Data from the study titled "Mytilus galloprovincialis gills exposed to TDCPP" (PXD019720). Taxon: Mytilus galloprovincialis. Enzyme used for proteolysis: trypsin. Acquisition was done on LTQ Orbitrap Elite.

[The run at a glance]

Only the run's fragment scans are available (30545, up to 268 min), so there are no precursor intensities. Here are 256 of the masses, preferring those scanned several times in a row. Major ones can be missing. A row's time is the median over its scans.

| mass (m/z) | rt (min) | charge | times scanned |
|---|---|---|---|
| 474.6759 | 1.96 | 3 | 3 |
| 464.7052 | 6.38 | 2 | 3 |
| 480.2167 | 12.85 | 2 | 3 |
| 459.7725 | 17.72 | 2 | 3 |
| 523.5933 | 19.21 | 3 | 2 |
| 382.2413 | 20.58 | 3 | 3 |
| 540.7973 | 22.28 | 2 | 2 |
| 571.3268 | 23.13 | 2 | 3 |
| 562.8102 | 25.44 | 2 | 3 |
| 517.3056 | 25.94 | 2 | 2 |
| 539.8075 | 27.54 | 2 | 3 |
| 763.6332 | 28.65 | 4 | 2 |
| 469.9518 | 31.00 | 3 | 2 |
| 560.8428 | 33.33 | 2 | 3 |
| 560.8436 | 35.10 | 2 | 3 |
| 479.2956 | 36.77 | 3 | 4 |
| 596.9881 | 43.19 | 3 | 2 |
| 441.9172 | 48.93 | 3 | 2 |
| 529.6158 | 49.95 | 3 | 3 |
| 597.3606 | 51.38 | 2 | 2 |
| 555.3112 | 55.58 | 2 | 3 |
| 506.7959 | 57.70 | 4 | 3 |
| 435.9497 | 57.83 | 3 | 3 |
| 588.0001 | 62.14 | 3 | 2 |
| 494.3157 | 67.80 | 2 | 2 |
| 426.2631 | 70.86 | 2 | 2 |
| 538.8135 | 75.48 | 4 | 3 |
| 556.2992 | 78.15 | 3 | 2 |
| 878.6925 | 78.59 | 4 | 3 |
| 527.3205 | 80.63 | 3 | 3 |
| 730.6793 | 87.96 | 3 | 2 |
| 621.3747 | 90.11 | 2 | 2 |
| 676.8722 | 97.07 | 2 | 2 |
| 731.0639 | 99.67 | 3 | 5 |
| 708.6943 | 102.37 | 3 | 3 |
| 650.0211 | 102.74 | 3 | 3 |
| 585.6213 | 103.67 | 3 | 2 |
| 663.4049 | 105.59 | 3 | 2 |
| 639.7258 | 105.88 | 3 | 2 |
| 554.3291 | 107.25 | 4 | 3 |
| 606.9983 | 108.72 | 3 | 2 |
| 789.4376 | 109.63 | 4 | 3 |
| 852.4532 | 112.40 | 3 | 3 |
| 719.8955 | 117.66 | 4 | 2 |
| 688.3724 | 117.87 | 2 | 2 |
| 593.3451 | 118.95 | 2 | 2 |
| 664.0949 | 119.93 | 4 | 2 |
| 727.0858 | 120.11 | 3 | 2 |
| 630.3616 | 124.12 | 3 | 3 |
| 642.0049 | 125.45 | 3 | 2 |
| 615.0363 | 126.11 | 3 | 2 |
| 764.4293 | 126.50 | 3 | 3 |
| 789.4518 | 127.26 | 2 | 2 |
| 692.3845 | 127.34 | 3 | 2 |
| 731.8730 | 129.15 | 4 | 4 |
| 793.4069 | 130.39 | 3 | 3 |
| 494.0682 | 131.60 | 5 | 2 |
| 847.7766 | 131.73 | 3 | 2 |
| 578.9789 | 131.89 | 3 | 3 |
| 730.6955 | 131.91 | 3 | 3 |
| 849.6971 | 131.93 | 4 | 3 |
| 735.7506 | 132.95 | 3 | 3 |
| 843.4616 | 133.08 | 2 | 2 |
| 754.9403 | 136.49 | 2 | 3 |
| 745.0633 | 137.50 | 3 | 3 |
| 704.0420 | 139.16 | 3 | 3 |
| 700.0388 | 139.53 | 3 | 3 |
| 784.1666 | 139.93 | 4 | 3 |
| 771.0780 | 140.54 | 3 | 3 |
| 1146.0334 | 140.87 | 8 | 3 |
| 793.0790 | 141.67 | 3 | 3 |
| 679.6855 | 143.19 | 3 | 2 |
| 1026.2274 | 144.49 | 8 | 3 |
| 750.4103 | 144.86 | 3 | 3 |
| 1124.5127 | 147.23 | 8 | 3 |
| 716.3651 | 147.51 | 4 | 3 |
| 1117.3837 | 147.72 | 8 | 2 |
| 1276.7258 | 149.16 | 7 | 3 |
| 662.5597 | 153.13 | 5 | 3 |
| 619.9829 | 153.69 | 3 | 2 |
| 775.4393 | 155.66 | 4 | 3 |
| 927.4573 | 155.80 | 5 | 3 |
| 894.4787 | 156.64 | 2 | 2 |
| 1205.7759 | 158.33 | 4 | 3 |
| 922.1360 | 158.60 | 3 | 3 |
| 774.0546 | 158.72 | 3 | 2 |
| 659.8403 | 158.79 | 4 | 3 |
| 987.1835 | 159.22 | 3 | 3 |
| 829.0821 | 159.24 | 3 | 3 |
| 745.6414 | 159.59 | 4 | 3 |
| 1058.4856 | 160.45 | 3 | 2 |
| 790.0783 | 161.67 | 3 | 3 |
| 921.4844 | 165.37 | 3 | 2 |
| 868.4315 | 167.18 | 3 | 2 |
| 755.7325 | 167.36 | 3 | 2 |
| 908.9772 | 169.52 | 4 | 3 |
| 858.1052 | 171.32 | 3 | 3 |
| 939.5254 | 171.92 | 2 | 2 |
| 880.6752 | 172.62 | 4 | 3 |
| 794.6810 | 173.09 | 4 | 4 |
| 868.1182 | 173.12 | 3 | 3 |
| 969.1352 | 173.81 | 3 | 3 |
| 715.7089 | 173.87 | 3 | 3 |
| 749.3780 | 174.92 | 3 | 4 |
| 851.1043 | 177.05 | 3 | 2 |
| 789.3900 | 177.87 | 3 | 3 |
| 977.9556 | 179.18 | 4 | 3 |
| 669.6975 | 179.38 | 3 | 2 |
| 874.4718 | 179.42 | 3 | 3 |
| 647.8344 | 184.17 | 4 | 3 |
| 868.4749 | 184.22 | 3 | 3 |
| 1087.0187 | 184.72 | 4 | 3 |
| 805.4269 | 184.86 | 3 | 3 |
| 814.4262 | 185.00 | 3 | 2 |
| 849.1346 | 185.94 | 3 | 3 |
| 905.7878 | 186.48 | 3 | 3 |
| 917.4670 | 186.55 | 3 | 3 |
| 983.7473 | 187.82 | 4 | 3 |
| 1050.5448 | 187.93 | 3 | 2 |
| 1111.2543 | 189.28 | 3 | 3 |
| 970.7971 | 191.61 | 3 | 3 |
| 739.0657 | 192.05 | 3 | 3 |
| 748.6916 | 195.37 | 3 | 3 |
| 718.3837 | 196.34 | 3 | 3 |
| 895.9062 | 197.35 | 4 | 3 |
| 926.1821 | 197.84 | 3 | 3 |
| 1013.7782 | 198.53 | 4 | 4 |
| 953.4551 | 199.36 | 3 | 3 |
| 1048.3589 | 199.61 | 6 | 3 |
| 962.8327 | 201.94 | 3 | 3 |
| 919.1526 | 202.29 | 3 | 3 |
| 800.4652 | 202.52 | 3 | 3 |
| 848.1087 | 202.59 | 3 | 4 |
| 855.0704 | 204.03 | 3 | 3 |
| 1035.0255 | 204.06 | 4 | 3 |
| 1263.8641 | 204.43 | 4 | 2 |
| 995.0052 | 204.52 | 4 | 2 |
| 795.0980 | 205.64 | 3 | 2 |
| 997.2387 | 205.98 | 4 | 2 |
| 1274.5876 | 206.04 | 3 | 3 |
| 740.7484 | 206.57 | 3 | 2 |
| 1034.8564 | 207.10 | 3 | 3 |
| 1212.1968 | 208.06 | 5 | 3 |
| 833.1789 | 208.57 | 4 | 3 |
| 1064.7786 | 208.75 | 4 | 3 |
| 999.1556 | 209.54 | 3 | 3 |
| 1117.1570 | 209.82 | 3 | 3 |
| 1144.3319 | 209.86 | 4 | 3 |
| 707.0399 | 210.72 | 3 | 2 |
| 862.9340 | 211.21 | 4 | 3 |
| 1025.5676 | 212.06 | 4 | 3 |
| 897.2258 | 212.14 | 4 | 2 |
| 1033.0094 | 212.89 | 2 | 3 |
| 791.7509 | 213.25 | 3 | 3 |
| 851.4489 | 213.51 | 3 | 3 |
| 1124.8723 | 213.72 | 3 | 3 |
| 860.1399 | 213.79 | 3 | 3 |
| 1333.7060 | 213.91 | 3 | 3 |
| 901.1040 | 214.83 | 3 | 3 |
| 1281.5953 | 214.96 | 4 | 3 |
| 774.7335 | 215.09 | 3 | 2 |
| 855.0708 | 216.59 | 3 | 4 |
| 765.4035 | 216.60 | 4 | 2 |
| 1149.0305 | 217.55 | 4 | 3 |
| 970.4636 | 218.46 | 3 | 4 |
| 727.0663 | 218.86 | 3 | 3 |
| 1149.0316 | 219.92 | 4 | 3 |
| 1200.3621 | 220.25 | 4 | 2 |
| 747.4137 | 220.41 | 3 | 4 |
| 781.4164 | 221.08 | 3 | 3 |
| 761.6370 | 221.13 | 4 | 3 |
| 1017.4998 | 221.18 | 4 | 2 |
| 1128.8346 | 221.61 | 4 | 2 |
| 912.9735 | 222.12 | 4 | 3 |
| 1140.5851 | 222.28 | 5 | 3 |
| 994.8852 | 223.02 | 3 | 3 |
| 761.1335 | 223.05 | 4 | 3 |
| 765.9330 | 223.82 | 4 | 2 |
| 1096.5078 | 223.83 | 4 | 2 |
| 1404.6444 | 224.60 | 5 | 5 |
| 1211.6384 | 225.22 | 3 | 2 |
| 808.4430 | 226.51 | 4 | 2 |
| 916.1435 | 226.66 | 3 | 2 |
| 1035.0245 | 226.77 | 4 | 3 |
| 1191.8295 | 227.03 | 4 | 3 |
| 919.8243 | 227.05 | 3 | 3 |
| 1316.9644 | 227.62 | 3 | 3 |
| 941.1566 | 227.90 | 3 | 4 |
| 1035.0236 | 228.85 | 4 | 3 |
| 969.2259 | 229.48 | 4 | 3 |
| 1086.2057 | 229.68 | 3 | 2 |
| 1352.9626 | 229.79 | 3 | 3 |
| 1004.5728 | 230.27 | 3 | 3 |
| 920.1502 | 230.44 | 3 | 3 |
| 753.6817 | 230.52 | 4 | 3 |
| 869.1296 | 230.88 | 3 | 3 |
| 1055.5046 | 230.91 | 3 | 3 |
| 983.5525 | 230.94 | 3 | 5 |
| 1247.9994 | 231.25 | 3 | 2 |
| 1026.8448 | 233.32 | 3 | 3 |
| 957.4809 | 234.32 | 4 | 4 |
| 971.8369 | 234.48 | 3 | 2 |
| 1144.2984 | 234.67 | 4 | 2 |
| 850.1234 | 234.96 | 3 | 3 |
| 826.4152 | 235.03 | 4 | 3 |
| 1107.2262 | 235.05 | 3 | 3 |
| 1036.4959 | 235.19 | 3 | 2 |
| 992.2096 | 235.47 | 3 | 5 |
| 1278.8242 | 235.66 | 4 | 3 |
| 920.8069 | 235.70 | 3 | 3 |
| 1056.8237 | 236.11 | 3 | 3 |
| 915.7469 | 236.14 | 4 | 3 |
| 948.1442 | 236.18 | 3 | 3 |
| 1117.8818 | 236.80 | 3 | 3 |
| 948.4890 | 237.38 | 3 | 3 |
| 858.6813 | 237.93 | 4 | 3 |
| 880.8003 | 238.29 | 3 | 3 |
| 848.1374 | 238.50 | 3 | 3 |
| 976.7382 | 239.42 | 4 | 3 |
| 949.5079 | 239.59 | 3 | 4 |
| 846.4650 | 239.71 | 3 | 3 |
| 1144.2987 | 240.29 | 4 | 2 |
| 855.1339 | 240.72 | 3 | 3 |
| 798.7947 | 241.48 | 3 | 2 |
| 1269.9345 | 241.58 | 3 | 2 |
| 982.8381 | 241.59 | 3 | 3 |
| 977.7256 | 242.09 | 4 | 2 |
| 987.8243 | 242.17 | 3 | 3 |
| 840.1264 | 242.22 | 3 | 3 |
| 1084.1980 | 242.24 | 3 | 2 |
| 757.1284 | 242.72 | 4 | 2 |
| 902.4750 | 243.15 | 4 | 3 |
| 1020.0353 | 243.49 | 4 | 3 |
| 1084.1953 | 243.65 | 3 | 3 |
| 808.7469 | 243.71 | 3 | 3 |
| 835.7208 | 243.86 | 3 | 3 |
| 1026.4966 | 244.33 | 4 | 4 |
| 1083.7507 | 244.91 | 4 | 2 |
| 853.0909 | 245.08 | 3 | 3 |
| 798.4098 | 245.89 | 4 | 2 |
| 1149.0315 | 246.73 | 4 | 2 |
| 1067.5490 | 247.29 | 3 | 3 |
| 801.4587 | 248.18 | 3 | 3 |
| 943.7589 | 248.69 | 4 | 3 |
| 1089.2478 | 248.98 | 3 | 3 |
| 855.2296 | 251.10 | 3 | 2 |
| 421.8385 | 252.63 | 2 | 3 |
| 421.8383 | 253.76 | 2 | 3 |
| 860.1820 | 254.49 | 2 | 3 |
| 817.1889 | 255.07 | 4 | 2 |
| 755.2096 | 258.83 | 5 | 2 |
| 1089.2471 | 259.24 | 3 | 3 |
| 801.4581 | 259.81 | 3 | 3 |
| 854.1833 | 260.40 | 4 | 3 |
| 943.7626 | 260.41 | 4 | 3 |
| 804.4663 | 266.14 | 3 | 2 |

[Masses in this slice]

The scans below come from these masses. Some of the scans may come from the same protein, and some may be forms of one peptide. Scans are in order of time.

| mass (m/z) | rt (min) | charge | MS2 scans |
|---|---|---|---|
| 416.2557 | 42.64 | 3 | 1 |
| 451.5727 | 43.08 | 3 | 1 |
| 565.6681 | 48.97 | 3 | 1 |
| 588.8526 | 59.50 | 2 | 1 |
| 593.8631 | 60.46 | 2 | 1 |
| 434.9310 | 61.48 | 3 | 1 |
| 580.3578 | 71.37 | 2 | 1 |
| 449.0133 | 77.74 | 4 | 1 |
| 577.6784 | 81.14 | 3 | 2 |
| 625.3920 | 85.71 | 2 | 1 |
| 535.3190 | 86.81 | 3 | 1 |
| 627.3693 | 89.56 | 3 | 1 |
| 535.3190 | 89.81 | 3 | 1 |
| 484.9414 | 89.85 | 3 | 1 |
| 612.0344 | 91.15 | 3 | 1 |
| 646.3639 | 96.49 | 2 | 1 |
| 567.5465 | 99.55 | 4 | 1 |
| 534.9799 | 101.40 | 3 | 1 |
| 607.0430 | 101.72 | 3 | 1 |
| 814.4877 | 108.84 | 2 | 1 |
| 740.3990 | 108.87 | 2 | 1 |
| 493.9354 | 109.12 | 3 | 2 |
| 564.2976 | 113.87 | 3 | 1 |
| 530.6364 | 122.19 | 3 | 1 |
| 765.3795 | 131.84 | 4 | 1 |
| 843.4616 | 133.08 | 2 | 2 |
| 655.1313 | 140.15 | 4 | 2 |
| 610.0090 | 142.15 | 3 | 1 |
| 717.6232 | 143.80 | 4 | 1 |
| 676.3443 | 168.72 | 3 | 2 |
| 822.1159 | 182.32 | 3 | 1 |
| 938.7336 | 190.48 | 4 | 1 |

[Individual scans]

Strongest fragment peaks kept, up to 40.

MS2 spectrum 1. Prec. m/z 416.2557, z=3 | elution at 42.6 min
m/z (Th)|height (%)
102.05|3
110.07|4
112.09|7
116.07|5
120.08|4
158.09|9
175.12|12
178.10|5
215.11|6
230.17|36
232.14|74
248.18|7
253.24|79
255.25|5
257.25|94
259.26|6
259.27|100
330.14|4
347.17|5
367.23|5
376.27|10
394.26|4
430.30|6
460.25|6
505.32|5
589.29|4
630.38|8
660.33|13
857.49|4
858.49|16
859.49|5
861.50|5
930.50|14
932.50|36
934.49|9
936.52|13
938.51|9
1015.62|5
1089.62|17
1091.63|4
Best hit: [TMT6plex]-K[TMT6plex]AEIDGR 99%
From: Spectrin beta (MGAL_10B013997, A0A8B6ERW8)
Peak annotations: imm. E = 102.05, imm. R-17 = 112.09, y1-17 = 158.09, y1 = 175.12, y2-17 = 215.11, whole tag = 230.17, y2 = 232.14, y3-17 = 330.14, y3 = 347.17, b3^2 = 394.26, y4 = 460.25, y5 = 589.29, y6 = 660.33, b5 = 1015.62

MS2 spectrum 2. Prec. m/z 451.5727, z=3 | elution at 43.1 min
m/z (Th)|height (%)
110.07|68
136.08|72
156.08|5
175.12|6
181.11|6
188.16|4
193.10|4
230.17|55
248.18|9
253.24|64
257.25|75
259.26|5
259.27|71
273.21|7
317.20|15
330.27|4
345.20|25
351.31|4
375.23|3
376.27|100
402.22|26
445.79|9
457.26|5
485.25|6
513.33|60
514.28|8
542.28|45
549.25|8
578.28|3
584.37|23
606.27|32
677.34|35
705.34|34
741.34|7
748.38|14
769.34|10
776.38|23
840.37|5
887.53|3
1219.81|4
Best hit: [TMT6plex]-N[Deamidated]GM[Oxidation]GYAHK[TMT6plex] 99%
From: Actin-modulator (MGAL_10B082711, A0A8B6HGI4)
Peak annotations: imm. H = 110.07, imm. Y = 136.08, whole tag = 230.17, a1 = 317.20, b1 = 345.20, y1 = 376.27, b2 = 402.22, b3-64 = 485.25, y2 = 513.33, b4-64 = 542.28, b3 = 549.25, a4 = 578.28, y3 = 584.37, b4 = 606.27, b5-64 = 705.34, a5 = 741.34, b5 = 769.34, b6-64 = 776.38, b6 = 840.37

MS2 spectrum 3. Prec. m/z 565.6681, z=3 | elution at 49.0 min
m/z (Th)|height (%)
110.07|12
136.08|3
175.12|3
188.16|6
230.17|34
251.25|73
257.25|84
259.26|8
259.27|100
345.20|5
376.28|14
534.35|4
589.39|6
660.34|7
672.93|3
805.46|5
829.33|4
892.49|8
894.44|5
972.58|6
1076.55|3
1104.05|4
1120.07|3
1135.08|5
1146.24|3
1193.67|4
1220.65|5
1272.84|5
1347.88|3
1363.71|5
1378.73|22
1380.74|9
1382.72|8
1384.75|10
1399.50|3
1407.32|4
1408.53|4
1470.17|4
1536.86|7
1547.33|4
Best hit: [TMT6plex]-DK[TMT6plex]TSSENVK[TMT6plex] 90%
From: Msx2-interacting protein (MGAL_10B040561, A0A8B6HMX2)
Peak annotations: whole tag = 230.17, b1 = 345.20, y1 = 376.28, y3 = 589.39, y5 = 805.46, y6 = 892.49, b7 = 1220.65

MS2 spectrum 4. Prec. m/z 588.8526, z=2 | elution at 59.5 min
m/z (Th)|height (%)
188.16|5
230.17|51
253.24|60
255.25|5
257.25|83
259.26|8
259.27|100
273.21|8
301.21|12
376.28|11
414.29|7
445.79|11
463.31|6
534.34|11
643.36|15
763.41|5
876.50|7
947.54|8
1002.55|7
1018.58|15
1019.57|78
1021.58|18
Best hit: [TMT6plex]-ALNDASK[TMT6plex] 85%
From: PH domain-containing protein (MGAL_10B059785, A0A8B6HG29)
Peak annotations: whole tag = 230.17, a1 = 273.21, b1 = 301.21, y1 = 376.28, b2 = 414.29, y2 = 463.31, y3 = 534.34, b4 = 643.36, y5 = 763.41, y6 = 876.50

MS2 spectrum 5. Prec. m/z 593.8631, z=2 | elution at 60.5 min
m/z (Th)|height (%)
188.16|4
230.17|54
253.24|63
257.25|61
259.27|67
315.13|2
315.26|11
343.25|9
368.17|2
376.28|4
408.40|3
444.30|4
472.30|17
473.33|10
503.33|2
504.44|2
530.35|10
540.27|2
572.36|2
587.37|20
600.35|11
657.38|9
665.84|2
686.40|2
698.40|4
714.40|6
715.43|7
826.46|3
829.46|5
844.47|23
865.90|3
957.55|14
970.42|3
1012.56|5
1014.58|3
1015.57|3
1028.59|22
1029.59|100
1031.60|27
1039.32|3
Best hit: [TMT6plex]-IEQGGPK[TMT6plex] 99%
From: KH domain-containing, RNA-binding, signal transduction-associated protein 2 (MGAL_10B024109, A0A8B6BSC1)
Peak annotations: whole tag = 230.17, internal EQG = 315.13, a1 = 315.26, b1 = 343.25, y1 = 376.28, a2 = 444.30, b2 = 472.30, y2 = 473.33, y3 = 530.35, a3 = 572.36, y4 = 587.37, b3 = 600.35, b4 = 657.38, a5 = 686.40, y5-17 = 698.40, b5 = 714.40, y5 = 715.43, y6-18 = 826.46, y6 = 844.47

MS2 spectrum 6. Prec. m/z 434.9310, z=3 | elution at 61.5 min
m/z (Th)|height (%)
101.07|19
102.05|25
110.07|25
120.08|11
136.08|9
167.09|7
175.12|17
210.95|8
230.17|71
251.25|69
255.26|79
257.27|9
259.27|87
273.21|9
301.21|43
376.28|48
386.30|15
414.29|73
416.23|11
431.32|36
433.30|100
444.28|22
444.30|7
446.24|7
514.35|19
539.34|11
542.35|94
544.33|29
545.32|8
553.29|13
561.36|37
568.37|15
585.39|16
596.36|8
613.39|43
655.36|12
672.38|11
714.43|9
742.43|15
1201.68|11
Best hit: [TMT6plex]-ALQAEQGK[TMT6plex] 99%
From: Dynein light intermediate chain, axonemal (MGAL_10B056931, A0A8B6HSL7)
Peak annotations: imm. Q = 101.07, imm. E = 102.05, whole tag = 230.17, a1 = 273.21, b1 = 301.21, y1 = 376.28, a2 = 386.30, b2 = 414.29, y2 = 433.30, a3 = 514.35, b3 = 542.35, y3-17 = 544.33, y3 = 561.36, a4 = 585.39, b4-17 = 596.36, b4 = 613.39, y4-18 = 672.38, a5 = 714.43, b5 = 742.43

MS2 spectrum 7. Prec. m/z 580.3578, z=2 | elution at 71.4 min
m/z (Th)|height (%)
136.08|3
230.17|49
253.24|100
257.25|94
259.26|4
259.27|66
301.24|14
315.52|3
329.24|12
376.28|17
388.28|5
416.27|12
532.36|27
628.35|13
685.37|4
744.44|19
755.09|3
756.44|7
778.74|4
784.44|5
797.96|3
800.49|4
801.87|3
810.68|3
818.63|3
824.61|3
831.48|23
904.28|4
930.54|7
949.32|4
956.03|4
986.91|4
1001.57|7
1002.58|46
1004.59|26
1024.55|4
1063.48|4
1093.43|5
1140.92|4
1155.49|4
Best hit: [TMT6plex]-VSPDGVK[TMT6plex] 99%
From: FAS1 domain-containing protein (MGAL_10B041564, A0A8B6F6T7)
Peak annotations: whole tag = 230.17, a1 = 301.24, b1 = 329.24, y1 = 376.28, a2 = 388.28, b2 = 416.27, y3 = 532.36, b4 = 628.35, b5 = 685.37, y5 = 744.44, a6 = 756.44, b6 = 784.44, y6 = 831.48

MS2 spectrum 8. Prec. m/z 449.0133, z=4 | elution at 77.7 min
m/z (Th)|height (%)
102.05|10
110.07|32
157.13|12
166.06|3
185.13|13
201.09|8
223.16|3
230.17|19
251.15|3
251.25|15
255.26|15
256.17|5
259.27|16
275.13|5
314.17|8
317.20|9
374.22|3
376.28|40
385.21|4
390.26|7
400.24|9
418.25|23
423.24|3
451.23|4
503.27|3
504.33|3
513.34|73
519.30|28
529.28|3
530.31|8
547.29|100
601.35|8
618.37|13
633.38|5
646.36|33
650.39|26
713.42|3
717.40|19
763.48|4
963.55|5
Best hit: [TMT6plex]-STEVALAEIHHK[TMT6plex] 99%
From: Radial spoke head protein 4A (MGAL_10B056313, A0A8B6FT60)
Peak annotations: imm. E = 102.05, imm. H = 110.07, internal AL-28 = 157.13, internal AL = 185.13, internal AE = 201.09, internal IH-28 = 223.16, whole tag = 230.17, internal IH = 251.15, internal ALA = 256.17, internal HH = 275.13, internal LAE = 314.17, b1 = 317.20, y1 = 376.28, internal ALAE = 385.21, a2 = 390.26, b2-18 = 400.24, b2 = 418.25, internal AEIH = 451.23, y2 = 513.34, a3 = 519.30, b3-18 = 529.28, y7-17^2 = 530.31, b3 = 547.29, a4 = 618.37, b4 = 646.36, y3 = 650.39, b5 = 717.40, y4 = 763.48, y6 = 963.55

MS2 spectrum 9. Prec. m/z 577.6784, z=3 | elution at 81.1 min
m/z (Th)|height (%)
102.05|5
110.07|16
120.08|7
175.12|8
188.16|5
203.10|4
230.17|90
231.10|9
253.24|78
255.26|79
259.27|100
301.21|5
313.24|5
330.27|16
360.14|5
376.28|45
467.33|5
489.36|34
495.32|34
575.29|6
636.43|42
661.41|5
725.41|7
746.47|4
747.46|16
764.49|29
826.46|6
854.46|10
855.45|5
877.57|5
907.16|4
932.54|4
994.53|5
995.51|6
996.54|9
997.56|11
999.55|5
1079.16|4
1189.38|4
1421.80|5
Best hit: K[TMT6plex]HTEEIQFLK[TMT6plex] 60%; or [TMT6plex]-KHTEEIQFLK[TMT6plex] 35%
The doubt is over which residue is modified.
From: Dynein light intermediate chain, axonemal (MGAL_10B056931, A0A8B6HSL7)
Peak annotations for the first candidate: imm. E = 102.05, imm. H = 110.07, imm. F = 120.08, whole tag = 230.17, a1 = 330.27, internal TEE = 360.14, y1 = 376.28, a2 = 467.33, y2 = 489.36, b2 = 495.32, y3 = 636.43, b4 = 725.41, y4-18 = 746.47, y4-17 = 747.46, y4 = 764.49, y5 = 877.57

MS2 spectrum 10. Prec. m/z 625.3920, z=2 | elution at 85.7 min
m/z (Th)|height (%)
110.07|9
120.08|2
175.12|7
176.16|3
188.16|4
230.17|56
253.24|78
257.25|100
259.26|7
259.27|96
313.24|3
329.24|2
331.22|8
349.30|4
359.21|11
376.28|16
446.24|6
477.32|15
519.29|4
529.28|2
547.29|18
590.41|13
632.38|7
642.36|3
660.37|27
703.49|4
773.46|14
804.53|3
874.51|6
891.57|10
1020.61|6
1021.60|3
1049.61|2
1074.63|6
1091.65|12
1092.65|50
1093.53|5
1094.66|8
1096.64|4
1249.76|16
Best hit: [TMT6plex]-ESTIITK[TMT6plex] 90%
From: WD repeat and coiled-coil-containing protein (MGAL_10B092318, A0A8B6GRE2)
Peak annotations: whole tag = 230.17, a1 = 331.22, b1 = 359.21, y1 = 376.28, b2 = 446.24, y2 = 477.32, a3 = 519.29, b3-18 = 529.28, b3 = 547.29, y3 = 590.41, a4 = 632.38, b4-18 = 642.36, b4 = 660.37, y4 = 703.49, b5 = 773.46, y5 = 804.53, b6 = 874.51, y6 = 891.57

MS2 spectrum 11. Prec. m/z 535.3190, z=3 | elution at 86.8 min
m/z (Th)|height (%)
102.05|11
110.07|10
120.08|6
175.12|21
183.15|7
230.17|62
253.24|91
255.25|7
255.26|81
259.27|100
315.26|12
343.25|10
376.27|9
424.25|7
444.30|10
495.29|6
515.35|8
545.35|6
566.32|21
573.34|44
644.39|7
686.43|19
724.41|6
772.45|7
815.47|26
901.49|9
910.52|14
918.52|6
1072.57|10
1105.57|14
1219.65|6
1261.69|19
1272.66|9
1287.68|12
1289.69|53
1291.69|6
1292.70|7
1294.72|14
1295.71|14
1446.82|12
Best hit: [TMT6plex]-ITELEQEK[TMT6plex]R 99%
From: Dynein light intermediate chain, axonemal (MGAL_10B056931, A0A8B6HSL7)
Peak annotations: imm. E = 102.05, y1 = 175.12, whole tag = 230.17, a1 = 315.26, b1 = 343.25, b2 = 444.30, y2-17 = 515.35, a3 = 545.35, b3 = 573.34, y3-17 = 644.39, b4 = 686.43, y4-17 = 772.45, b5 = 815.47, y5-17 = 901.49, y5 = 918.52, b7 = 1072.57, y8 = 1261.69

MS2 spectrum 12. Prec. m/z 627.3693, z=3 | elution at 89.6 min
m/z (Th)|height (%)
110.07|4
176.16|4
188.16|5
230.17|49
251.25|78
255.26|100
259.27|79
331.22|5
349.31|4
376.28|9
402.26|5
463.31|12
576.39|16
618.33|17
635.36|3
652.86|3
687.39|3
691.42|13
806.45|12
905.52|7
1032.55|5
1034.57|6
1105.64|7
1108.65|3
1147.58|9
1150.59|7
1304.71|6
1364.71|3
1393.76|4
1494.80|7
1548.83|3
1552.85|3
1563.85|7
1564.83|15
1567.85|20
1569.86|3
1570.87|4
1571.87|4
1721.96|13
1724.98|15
Best hit: [TMT6plex]-TATDK[TMT6plex]VDDLSK[TMT6plex] 99%
From: Periplasmic divalent cation tolerance protein (MGAL_10B025491, A0A8B6HSX7)
Peak annotations: whole tag = 230.17, b1 = 331.22, y1 = 376.28, b2 = 402.26, y2 = 463.31, y3 = 576.39, b4 = 618.33, b8^2 = 652.86, y4 = 691.42, y5 = 806.45, y6 = 905.52, b8 = 1304.71

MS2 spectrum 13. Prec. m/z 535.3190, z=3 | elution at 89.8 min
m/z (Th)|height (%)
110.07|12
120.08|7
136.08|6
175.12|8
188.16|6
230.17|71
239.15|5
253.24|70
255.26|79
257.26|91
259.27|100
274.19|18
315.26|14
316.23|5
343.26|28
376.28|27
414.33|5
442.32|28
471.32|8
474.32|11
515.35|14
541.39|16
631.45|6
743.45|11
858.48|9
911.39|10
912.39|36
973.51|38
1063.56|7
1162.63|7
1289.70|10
Best hit: [TMT6plex]-LVVSDDDVRK[TMT6plex] 99%
From: Selenide, water dikinase (MGAL_10B046055, A0A8B6EP28)
Peak annotations: whole tag = 230.17, a1 = 315.26, y3^2 = 316.23, b1 = 343.26, y1 = 376.28, a2 = 414.33, b2 = 442.32, y2-17 = 515.35, b3 = 541.39, y3 = 631.45, b5 = 743.45, b6 = 858.48, b7 = 973.51, y7 = 1063.56, y8 = 1162.63

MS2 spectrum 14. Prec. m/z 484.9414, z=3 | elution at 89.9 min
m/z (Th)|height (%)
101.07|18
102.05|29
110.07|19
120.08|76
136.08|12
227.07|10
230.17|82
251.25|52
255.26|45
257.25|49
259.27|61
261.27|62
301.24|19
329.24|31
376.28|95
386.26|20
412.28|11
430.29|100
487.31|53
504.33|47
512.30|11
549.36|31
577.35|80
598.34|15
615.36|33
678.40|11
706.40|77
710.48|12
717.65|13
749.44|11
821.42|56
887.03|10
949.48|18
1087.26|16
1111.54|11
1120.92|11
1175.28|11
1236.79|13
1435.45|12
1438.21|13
Best hit: [TMT6plex]-VTFEDQQK[TMT6plex] 99%
From: Prefoldin subunit 4 (MGAL_10B009946, A0A8B6GKW9)
Peak annotations: imm. Q = 101.07, imm. E = 102.05, imm. F = 120.08, whole tag = 230.17, a1 = 301.24, b1 = 329.24, y1 = 376.28, b2-18 = 412.28, b2 = 430.29, y2-17 = 487.31, y2 = 504.33, a3 = 549.36, b3 = 577.35, y3-17 = 615.36, a4 = 678.40, b4 = 706.40, b5 = 821.42, b6 = 949.48

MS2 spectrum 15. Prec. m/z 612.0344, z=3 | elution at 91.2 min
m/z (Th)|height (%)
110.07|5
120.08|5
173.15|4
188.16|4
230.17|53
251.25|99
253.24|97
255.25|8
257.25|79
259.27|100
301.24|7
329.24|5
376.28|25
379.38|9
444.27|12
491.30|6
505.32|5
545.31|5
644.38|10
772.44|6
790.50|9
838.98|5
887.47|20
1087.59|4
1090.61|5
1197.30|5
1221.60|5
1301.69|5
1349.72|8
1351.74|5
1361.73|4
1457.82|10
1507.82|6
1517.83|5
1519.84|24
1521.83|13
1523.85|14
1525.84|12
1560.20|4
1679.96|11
Best hit: [TMT6plex]-VDTVQDK[TMT6plex]VDK[TMT6plex] 90%
From: Radial spoke head protein 4A (MGAL_10B056313, A0A8B6FT60)
Peak annotations: whole tag = 230.17, a1 = 301.24, b1 = 329.24, y1 = 376.28, b2 = 444.27, y2 = 491.30, b3 = 545.31, b4 = 644.38, b5 = 772.44, b6 = 887.47

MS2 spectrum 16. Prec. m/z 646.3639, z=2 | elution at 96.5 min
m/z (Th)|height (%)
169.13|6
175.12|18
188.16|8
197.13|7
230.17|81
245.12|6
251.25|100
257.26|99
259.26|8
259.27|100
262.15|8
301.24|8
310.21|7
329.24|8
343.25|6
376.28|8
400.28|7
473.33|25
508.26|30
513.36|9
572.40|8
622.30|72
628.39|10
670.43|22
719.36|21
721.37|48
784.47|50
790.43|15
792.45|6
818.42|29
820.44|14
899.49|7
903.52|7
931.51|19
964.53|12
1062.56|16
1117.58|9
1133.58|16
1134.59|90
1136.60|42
Best hit: [TMT6plex]-YDNPVLVSR 99%
From: Dynein light intermediate chain, axonemal (MGAL_10B056931, A0A8B6HSL7)
Peak annotations: y1 = 175.12, whole tag = 230.17, y2-17 = 245.12, y2 = 262.15, internal PVL = 310.21, b2 = 508.26, b3 = 622.30, y6 = 670.43, b4 = 719.36, y7 = 784.47, a5 = 790.43, b5 = 818.42, y8 = 899.49, a6 = 903.52, b6 = 931.51

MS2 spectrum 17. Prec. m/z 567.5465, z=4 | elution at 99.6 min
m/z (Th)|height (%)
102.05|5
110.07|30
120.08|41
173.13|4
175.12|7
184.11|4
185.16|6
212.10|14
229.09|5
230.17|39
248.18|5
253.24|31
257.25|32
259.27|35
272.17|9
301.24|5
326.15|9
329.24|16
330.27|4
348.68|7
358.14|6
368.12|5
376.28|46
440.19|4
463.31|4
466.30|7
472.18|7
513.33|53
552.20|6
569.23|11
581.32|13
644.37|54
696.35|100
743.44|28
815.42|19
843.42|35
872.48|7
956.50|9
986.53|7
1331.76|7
Best hit: [TMT6plex]-VHDDFIPNNNEVMHK[TMT6plex] 99%
From: Uncharacterized protein (MGAL_10B008064, A0A8B6E8Z8)
Peak annotations: imm. E = 102.05, imm. H = 110.07, imm. F = 120.08, internal PN-28 = 184.11, internal PN = 212.10, internal NN = 229.09, whole tag = 230.17, a1 = 301.24, internal PNN = 326.15, b1 = 329.24, b4^2 = 348.68, internal NNE = 358.14, internal HDD = 368.12, y1 = 376.28, internal PNNN = 440.19, b2 = 466.30, internal NNNE = 472.18, y2 = 513.33, internal PNNNE = 569.23, b3 = 581.32, y3 = 644.37, b4 = 696.35, y4 = 743.44, a5 = 815.42, b5 = 843.42, y5 = 872.48, b6 = 956.50, y6 = 986.53

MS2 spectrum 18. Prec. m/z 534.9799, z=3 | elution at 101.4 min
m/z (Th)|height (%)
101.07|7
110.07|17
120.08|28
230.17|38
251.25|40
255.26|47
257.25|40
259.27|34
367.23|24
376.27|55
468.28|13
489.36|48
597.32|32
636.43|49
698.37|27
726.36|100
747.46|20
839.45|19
Best hit: [TMT6plex]-HTEEIQFLK[TMT6plex] 99%
From: Dynein light intermediate chain, axonemal (MGAL_10B056931, A0A8B6HSL7)
Peak annotations: imm. Q = 101.07, imm. H = 110.07, imm. F = 120.08, whole tag = 230.17, b1 = 367.23, y1 = 376.27, b2 = 468.28, y2 = 489.36, b3 = 597.32, y3 = 636.43, a4 = 698.37, b4 = 726.36, y4-17 = 747.46, b5 = 839.45

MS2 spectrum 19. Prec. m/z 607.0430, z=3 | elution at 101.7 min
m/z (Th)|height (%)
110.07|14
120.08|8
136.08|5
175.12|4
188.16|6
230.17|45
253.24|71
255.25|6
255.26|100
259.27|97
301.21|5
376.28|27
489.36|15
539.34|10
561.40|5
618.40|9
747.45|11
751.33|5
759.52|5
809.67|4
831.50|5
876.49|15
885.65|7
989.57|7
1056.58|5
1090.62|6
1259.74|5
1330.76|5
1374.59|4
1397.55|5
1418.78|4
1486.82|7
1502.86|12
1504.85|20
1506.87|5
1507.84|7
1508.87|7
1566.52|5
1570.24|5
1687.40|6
Best hit: [TMT6plex]-AK[TMT6plex]ATLEEEIK[TMT6plex] 99%
From: Prefoldin subunit 4 (MGAL_10B009946, A0A8B6GKW9)
Peak annotations: whole tag = 230.17, b1 = 301.21, y1 = 376.28, y2 = 489.36, y3 = 618.40, y4 = 747.45, y5 = 876.49, y6 = 989.57, y7 = 1090.62, b8 = 1330.76

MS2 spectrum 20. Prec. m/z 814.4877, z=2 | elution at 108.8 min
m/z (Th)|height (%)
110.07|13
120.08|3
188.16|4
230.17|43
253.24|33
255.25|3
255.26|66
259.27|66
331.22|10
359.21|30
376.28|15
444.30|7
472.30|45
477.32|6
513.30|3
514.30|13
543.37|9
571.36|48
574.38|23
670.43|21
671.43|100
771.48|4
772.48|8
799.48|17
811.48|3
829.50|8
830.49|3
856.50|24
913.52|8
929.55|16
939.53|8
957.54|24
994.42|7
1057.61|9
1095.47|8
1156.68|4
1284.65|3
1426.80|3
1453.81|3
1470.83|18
Best hit: [TMT6plex]-ELVVEGTPPTK[TMT6plex] 99%
From: SCP domain-containing protein (MGAL_10B029064, A0A8B6EJQ6)
Peak annotations: whole tag = 230.17, a1 = 331.22, b1 = 359.21, y1 = 376.28, a2 = 444.30, b2 = 472.30, y2 = 477.32, a3 = 543.37, b3 = 571.36, y3 = 574.38, b4 = 670.43, y4 = 671.43, a5 = 771.48, y5 = 772.48, b5 = 799.48, y6-18 = 811.48, y6 = 829.50, b6 = 856.50, a7 = 929.55, b7-18 = 939.53, b7 = 957.54, y8 = 1057.61, y9 = 1156.68

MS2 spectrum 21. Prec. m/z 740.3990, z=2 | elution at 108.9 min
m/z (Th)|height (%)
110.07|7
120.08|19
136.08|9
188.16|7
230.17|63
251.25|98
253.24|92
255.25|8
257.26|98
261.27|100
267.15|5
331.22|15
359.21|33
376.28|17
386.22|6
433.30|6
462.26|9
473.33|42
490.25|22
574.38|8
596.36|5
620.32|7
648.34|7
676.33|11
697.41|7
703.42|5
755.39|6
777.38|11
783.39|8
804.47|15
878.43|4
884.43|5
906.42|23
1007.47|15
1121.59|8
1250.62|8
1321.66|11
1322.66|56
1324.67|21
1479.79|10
Best hit: [TMT6plex]-EMWTETPK[TMT6plex] 99%
From: Small nuclear ribonucleoprotein Sm D2 (MGAL_10B054381, A0A8B6F648)
Peak annotations: whole tag = 230.17, a1 = 331.22, b1 = 359.21, y1 = 376.28, a2 = 462.26, y2 = 473.33, b2 = 490.25, y3 = 574.38, a3 = 648.34, b3 = 676.33, y4 = 703.42, b4 = 777.38, y5 = 804.47, a5 = 878.43, b5 = 906.42, b6 = 1007.47, y7 = 1121.59, prec = 1479.79

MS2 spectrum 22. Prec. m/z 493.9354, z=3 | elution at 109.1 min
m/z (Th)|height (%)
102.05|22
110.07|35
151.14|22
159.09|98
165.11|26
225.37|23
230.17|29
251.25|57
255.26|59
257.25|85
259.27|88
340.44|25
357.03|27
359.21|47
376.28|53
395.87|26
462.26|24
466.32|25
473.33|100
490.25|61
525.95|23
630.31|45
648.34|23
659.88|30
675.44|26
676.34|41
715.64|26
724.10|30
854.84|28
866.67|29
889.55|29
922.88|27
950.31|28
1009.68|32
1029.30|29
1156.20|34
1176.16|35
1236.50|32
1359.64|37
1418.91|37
Same neutral mass as scan 21, in a different charge state and at about the same time. Shared peaks include that scan's b1, b2, b3, y1 and y2.
Best hit: [TMT6plex]-EMWTETPK[TMT6plex] 95%
From: Small nuclear ribonucleoprotein Sm D2 (MGAL_10B054381, A0A8B6F648)
Peak annotations: imm. E = 102.05, imm. W = 159.09, whole tag = 230.17, b1 = 359.21, y1 = 376.28, a2 = 462.26, y2 = 473.33, b2 = 490.25, a3 = 648.34, b3 = 676.34

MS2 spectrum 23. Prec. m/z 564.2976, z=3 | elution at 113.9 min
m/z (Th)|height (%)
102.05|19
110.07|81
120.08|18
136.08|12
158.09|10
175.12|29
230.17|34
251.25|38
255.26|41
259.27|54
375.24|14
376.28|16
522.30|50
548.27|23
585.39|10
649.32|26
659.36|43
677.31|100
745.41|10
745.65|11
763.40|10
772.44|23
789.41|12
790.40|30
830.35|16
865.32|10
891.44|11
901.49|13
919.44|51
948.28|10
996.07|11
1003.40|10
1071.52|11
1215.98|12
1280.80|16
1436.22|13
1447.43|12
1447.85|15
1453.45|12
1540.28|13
Best hit: [TMT6plex]-TC[Carbamidomethyl]GEIEIHFISR 99%
From: PH domain-containing protein (MGAL_10B059785, A0A8B6HG29)
Peak annotations: imm. E = 102.05, imm. H = 110.07, imm. F = 120.08, y1-17 = 158.09, y1 = 175.12, whole tag = 230.17, y3 = 375.24, y4 = 522.30, b3 = 548.27, a4 = 649.32, y5 = 659.36, b4 = 677.31, y6 = 772.44, b5 = 790.40, y7 = 901.49, b6 = 919.44

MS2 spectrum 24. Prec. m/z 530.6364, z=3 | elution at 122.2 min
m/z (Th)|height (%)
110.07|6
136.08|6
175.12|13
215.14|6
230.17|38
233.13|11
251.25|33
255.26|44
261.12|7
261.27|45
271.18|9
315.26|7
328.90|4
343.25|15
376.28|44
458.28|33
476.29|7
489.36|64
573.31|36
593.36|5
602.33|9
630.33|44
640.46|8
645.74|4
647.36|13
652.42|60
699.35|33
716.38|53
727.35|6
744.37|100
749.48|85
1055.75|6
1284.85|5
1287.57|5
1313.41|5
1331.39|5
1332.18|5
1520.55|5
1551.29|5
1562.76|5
Best hit: [TMT6plex]-IDN[Deamidated]GNPPYLK[TMT6plex] 99%
From: Periplasmic divalent cation tolerance protein (MGAL_10B025491, A0A8B6HSX7)
Peak annotations: imm. Y = 136.08, whole tag = 230.17, internal PY-28 = 233.13, internal PY = 261.12, a1 = 315.26, b1 = 343.25, y1 = 376.28, b2 = 458.28, y2 = 489.36, b3 = 573.31, a4 = 602.33, b4 = 630.33, y3 = 652.42, a5 = 716.38, b5-17 = 727.35, b5 = 744.37, y4 = 749.48

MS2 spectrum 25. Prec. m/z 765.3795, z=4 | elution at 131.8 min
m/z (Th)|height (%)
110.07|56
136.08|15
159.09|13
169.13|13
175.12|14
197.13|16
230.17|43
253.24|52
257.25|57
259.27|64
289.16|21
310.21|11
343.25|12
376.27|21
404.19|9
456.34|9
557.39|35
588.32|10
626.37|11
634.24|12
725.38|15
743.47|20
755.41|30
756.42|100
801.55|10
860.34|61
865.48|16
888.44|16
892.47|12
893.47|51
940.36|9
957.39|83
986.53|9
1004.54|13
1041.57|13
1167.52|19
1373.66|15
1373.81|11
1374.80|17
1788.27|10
Best hit: [TMT6plex]-IITWC[Carbamidomethyl]TYHK[TMT6plex]DDPLPPEDDDNR 99%
From: S-phase kinase-associated protein 1 (MGAL_10B079707, A0A8B6GBX1)
Peak annotations: imm. H = 110.07, imm. Y = 136.08, imm. W = 159.09, y1 = 175.12, whole tag = 230.17, y2 = 289.16, b1 = 343.25, y3 = 404.19, b2 = 456.34, b3 = 557.39, internal K[TMT6plex]DD = 588.32, y5 = 634.24, internal HK[TMT6plex]DD = 725.38, b4 = 743.47, y7 = 860.34, y8-17 = 940.36, y8 = 957.39, b6-18 = 986.53, b6 = 1004.54

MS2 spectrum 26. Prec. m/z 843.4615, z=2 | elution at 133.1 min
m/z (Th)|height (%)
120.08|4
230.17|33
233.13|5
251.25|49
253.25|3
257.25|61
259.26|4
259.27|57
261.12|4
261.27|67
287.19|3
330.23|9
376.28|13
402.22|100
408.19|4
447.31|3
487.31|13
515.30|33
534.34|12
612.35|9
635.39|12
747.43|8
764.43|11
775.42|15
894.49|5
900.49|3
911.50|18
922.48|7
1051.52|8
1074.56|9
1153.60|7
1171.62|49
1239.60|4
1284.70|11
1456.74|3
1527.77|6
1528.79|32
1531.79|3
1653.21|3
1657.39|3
Best hit: [TMT6plex]-GDIPYFETSAK[TMT6plex] 99%
From: Ras-related protein Rab-7A (MGAL_10B050354, A0A8B6GX49)
Peak annotations: imm. F = 120.08, whole tag = 230.17, internal PY-28 = 233.13, internal PY = 261.12, b1 = 287.19, y1 = 376.28, b2 = 402.22, internal PYF = 408.19, y2 = 447.31, a3 = 487.31, b3 = 515.30, y3 = 534.34, b4 = 612.35, y4 = 635.39, y5 = 764.43, b5 = 775.42, a6 = 894.49, y6 = 911.50, b6 = 922.48, b7 = 1051.52, y7 = 1074.56, y8-18 = 1153.60, y8 = 1171.62, b9 = 1239.60, y9 = 1284.70

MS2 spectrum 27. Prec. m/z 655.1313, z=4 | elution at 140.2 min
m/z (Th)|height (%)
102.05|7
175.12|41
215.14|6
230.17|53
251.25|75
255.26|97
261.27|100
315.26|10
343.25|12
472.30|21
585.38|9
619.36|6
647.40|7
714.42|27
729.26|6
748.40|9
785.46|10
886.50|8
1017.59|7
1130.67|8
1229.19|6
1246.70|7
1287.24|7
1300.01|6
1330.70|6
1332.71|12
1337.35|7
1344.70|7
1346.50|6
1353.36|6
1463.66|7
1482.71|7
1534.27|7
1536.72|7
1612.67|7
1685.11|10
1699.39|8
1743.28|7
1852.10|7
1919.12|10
Best hit: [TMT6plex]-IEIEATK[TMT6plex]EDLQEIK[TMT6plex]DR 99%
From: NADH dehydrogenase [ubiquinone] 1 alpha subcomplex subunit 6 (MGAL_10B010679, A0A8B6BYB8)
Peak annotations: imm. E = 102.05, y1 = 175.12, whole tag = 230.17, a1 = 315.26, b1 = 343.25, b2 = 472.30, b3 = 585.38, y3 = 647.40, b4 = 714.42, b5 = 785.46, b6 = 886.50, y6 = 1017.59, y7 = 1130.67

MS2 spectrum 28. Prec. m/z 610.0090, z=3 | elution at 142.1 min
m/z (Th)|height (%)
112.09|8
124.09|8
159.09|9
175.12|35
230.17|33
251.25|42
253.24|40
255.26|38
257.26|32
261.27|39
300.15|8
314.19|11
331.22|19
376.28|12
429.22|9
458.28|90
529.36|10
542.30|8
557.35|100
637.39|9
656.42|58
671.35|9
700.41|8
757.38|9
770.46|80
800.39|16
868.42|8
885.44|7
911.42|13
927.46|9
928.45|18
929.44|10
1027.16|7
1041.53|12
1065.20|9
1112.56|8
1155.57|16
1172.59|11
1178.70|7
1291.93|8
Best hit: [TMT6plex]-LDVVNLQEELDRR 99%
From: Dynein light intermediate chain, axonemal (MGAL_10B056931, A0A8B6HSL7)
Peak annotations: imm. R-17 = 112.09, y1 = 175.12, whole tag = 230.17, y2-17 = 314.19, y2 = 331.22, y3-17 = 429.22, b2 = 458.28, a3 = 529.36, y4-17 = 542.30, b3 = 557.35, b4 = 656.42, y5-17 = 671.35, b5 = 770.46, y6-17 = 800.39, y7-18 = 927.46, y7-17 = 928.45, y8-17 = 1041.53, y9-17 = 1155.57

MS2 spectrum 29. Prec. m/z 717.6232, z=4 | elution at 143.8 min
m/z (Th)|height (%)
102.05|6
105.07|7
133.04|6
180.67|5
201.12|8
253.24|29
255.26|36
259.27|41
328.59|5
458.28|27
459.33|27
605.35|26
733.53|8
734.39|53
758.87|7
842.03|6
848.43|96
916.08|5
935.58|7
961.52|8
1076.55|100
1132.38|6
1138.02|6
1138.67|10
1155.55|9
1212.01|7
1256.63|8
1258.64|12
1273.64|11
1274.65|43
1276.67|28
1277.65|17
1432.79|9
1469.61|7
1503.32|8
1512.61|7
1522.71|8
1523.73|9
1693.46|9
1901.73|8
Best hit: [TMT6plex]-IDFENIDISC[Carbamidomethyl]PNNEEDK[TMT6plex]K[TMT6plex] 90%
From: SH3 domain-binding glutamic acid-rich protein (MGAL_10B067948, A0A8B6E8T3)
Peak annotations: imm. E = 102.05, imm. C(cam) = 133.04, internal IS = 201.12, b2 = 458.28, b3 = 605.35, y2 = 733.53, b4 = 734.39, b5 = 848.43, b6 = 961.52, b7 = 1076.55, b9-18 = 1258.64, b9 = 1276.67

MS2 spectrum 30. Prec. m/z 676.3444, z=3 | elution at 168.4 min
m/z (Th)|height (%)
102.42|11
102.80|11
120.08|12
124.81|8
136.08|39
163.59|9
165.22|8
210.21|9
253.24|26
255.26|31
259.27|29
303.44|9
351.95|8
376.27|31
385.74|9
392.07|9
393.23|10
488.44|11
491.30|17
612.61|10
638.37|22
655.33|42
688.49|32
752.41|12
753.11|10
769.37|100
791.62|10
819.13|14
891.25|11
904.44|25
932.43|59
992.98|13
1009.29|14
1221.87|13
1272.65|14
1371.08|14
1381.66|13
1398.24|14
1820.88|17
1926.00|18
Best hit: [TMT6plex]-YFDNYIETNFDK[TMT6plex] 99%
From: NADH dehydrogenase [ubiquinone] 1 alpha subcomplex subunit 6 (MGAL_10B010679, A0A8B6BYB8)
Peak annotations: imm. F = 120.08, imm. Y = 136.08, y1 = 376.27, b1 = 393.23, y2 = 491.30, y3 = 638.37, b3 = 655.33, y4 = 752.41, b4 = 769.37, a5 = 904.44, b5 = 932.43

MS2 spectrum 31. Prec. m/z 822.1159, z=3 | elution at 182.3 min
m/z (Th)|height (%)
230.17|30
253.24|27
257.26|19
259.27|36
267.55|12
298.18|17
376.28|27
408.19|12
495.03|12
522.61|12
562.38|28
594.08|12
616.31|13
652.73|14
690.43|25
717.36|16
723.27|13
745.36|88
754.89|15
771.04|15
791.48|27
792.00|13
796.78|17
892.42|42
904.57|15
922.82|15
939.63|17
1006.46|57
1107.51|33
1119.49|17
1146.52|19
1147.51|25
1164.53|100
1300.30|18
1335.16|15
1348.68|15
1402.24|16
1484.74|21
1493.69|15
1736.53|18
Best hit: [TMT6plex]-EQEEFNTGPLSVLTQSVK[TMT6plex] 99%
From: Small nuclear ribonucleoprotein Sm D2 (MGAL_10B054381, A0A8B6F648)
Peak annotations: whole tag = 230.17, internal PLS = 298.18, y1 = 376.28, y3 = 562.38, b3 = 616.31, y4 = 690.43, a4 = 717.36, b4 = 745.36, y5 = 791.48, b5 = 892.42, y6 = 904.57, b6 = 1006.46, b7 = 1107.51, b8-18 = 1146.52, b8-17 = 1147.51, b8 = 1164.53

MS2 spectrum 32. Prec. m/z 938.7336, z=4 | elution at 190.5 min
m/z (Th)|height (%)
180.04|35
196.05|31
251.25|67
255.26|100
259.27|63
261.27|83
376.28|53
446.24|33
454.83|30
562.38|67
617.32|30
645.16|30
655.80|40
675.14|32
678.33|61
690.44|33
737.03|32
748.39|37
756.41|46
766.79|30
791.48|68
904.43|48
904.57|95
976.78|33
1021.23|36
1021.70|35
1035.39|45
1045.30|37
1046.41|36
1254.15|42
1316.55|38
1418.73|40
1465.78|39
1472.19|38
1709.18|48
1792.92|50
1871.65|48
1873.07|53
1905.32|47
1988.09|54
Compared with scan 31, this peptide measures about 1287.58 Da heavier. The peaks in common include scan 31's y1, y3, y4, y5 and y6.
Best hit: [TMT6plex]-SEMTPEELSQREQEEFNTGPLSVLTQSVK[TMT6plex] 90%
From: Small nuclear ribonucleoprotein Sm D2 (MGAL_10B054381, A0A8B6F648)
Peak annotations: y1 = 376.28, b2 = 446.24, y3 = 562.38, b4 = 678.33, y4 = 690.44, y5 = 791.48, b6 = 904.43, y6 = 904.57, b24-18^2 = 1472.19

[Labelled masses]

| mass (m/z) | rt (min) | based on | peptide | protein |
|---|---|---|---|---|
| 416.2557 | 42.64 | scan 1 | [TMT6plex]-K[TMT6plex]AEIDGR | Spectrin beta (A0A8B6ERW8) |
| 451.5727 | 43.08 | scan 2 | [TMT6plex]-N[Deamidated]GM[Oxidation]GYAHK[TMT6plex] | Actin-modulator (A0A8B6HGI4) |
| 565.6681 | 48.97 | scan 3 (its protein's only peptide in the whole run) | [TMT6plex]-DK[TMT6plex]TSSENVK[TMT6plex] | Msx2-interacting protein (A0A8B6HMX2) (rests on one peptide) |
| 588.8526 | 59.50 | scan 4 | [TMT6plex]-ALNDASK[TMT6plex] | PH domain-containing protein (A0A8B6HG29) |
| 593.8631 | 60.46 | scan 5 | [TMT6plex]-IEQGGPK[TMT6plex] | KH domain-containing, RNA-binding, signal transduction-associated protein 2 (A0A8B6BSC1) |
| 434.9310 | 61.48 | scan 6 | [TMT6plex]-ALQAEQGK[TMT6plex] | Dynein light intermediate chain, axonemal (A0A8B6HSL7) |
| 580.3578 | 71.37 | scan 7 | [TMT6plex]-VSPDGVK[TMT6plex] | FAS1 domain-containing protein (A0A8B6F6T7) |
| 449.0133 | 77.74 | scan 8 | [TMT6plex]-STEVALAEIHHK[TMT6plex] | Radial spoke head protein 4A (A0A8B6FT60) |
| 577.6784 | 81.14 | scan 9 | K[TMT6plex]HTEEIQFLK[TMT6plex] (site uncertain) | Dynein light intermediate chain, axonemal (A0A8B6HSL7) |
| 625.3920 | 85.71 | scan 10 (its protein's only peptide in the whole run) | [TMT6plex]-ESTIITK[TMT6plex] | WD repeat and coiled-coil-containing protein (A0A8B6GRE2) (rests on one peptide) |
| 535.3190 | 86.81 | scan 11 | [TMT6plex]-ITELEQEK[TMT6plex]R | Dynein light intermediate chain, axonemal (A0A8B6HSL7) |
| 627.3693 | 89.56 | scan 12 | [TMT6plex]-TATDK[TMT6plex]VDDLSK[TMT6plex] | Periplasmic divalent cation tolerance protein (A0A8B6HSX7) |
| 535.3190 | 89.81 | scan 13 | [TMT6plex]-LVVSDDDVRK[TMT6plex] | Selenide, water dikinase (A0A8B6EP28) |
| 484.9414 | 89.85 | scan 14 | [TMT6plex]-VTFEDQQK[TMT6plex] | Prefoldin subunit 4 (A0A8B6GKW9) |
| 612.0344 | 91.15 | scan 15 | [TMT6plex]-VDTVQDK[TMT6plex]VDK[TMT6plex] | Radial spoke head protein 4A (A0A8B6FT60) |
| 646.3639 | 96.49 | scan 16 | [TMT6plex]-YDNPVLVSR | Dynein light intermediate chain, axonemal (A0A8B6HSL7) |
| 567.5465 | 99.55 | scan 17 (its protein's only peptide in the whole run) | [TMT6plex]-VHDDFIPNNNEVMHK[TMT6plex] | Uncharacterized protein (A0A8B6E8Z8) (rests on one peptide) |
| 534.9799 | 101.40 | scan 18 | [TMT6plex]-HTEEIQFLK[TMT6plex] | Dynein light intermediate chain, axonemal (A0A8B6HSL7) |
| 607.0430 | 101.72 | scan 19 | [TMT6plex]-AK[TMT6plex]ATLEEEIK[TMT6plex] | Prefoldin subunit 4 (A0A8B6GKW9) |
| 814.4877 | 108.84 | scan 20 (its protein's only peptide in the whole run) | [TMT6plex]-ELVVEGTPPTK[TMT6plex] | SCP domain-containing protein (A0A8B6EJQ6) (rests on one peptide) |
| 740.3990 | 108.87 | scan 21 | [TMT6plex]-EMWTETPK[TMT6plex] | Small nuclear ribonucleoprotein Sm D2 (A0A8B6F648) |
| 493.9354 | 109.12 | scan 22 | [TMT6plex]-EMWTETPK[TMT6plex] | Small nuclear ribonucleoprotein Sm D2 (A0A8B6F648) |
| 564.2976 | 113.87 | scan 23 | [TMT6plex]-TC[Carbamidomethyl]GEIEIHFISR | PH domain-containing protein (A0A8B6HG29) |
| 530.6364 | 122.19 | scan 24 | [TMT6plex]-IDN[Deamidated]GNPPYLK[TMT6plex] | Periplasmic divalent cation tolerance protein (A0A8B6HSX7) |
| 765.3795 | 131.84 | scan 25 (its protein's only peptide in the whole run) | [TMT6plex]-IITWC[Carbamidomethyl]TYHK[TMT6plex]DDPLPPEDDDNR | S-phase kinase-associated protein 1 (A0A8B6GBX1) (rests on one peptide) |
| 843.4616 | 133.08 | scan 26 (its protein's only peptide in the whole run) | [TMT6plex]-GDIPYFETSAK[TMT6plex] | Ras-related protein Rab-7A (A0A8B6GX49) (rests on one peptide) |
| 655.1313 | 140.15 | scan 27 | [TMT6plex]-IEIEATK[TMT6plex]EDLQEIK[TMT6plex]DR | NADH dehydrogenase [ubiquinone] 1 alpha subcomplex subunit 6 (A0A8B6BYB8) |
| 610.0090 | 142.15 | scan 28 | [TMT6plex]-LDVVNLQEELDRR | Dynein light intermediate chain, axonemal (A0A8B6HSL7) |
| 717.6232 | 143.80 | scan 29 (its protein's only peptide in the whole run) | [TMT6plex]-IDFENIDISC[Carbamidomethyl]PNNEEDK[TMT6plex]K[TMT6plex] | SH3 domain-binding glutamic acid-rich protein (A0A8B6E8T3) (rests on one peptide) |
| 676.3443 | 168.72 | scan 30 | [TMT6plex]-YFDNYIETNFDK[TMT6plex] | NADH dehydrogenase [ubiquinone] 1 alpha subcomplex subunit 6 (A0A8B6BYB8) |
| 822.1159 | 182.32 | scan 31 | [TMT6plex]-EQEEFNTGPLSVLTQSVK[TMT6plex] | Small nuclear ribonucleoprotein Sm D2 (A0A8B6F648) |
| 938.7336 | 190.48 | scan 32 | [TMT6plex]-SEMTPEELSQREQEEFNTGPLSVLTQSVK[TMT6plex] | Small nuclear ribonucleoprotein Sm D2 (A0A8B6F648) |

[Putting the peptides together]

- Scans 4 and 23: 2 peptides of PH domain-containing protein (MGAL_10B059785, A0A8B6HG29). These scans cover residues 56-67 and 107-113 of its 327 residues.
- Scans 6, 9, 11, 16, 18 and 28: 6 peptides of Dynein light intermediate chain, axonemal (MGAL_10B056931, A0A8B6HSL7). These scans cover residues 11-19, 96-108, 178-185, 192-200 and 230-239 of its 258 residues.
- Scans 8 and 15: 2 peptides of Radial spoke head protein 4A (MGAL_10B056313, A0A8B6FT60). These scans cover residues 76-97 of its 528 residues.
- Scans 12 and 24: 2 peptides of Periplasmic divalent cation tolerance protein (MGAL_10B025491, A0A8B6HSX7). These scans cover residues 95-105 and 123-132 of its 149 residues.
- Scans 14 and 19: 2 peptides of Prefoldin subunit 4 (MGAL_10B009946, A0A8B6GKW9). These scans cover residues 14-21 and 63-72 of its 108 residues.
- Scans 21, 22, 31 and 32: 3 peptides of Small nuclear ribonucleoprotein Sm D2 (MGAL_10B054381, A0A8B6F648). These scans cover residues 10-38 and 73-80 of its 119 residues.
- Scans 27 and 30: 2 peptides of NADH dehydrogenase [ubiquinone] 1 alpha subcomplex subunit 6 (MGAL_10B010679, A0A8B6BYB8). These scans cover residues 91-102 and 225-240 of its 363 residues.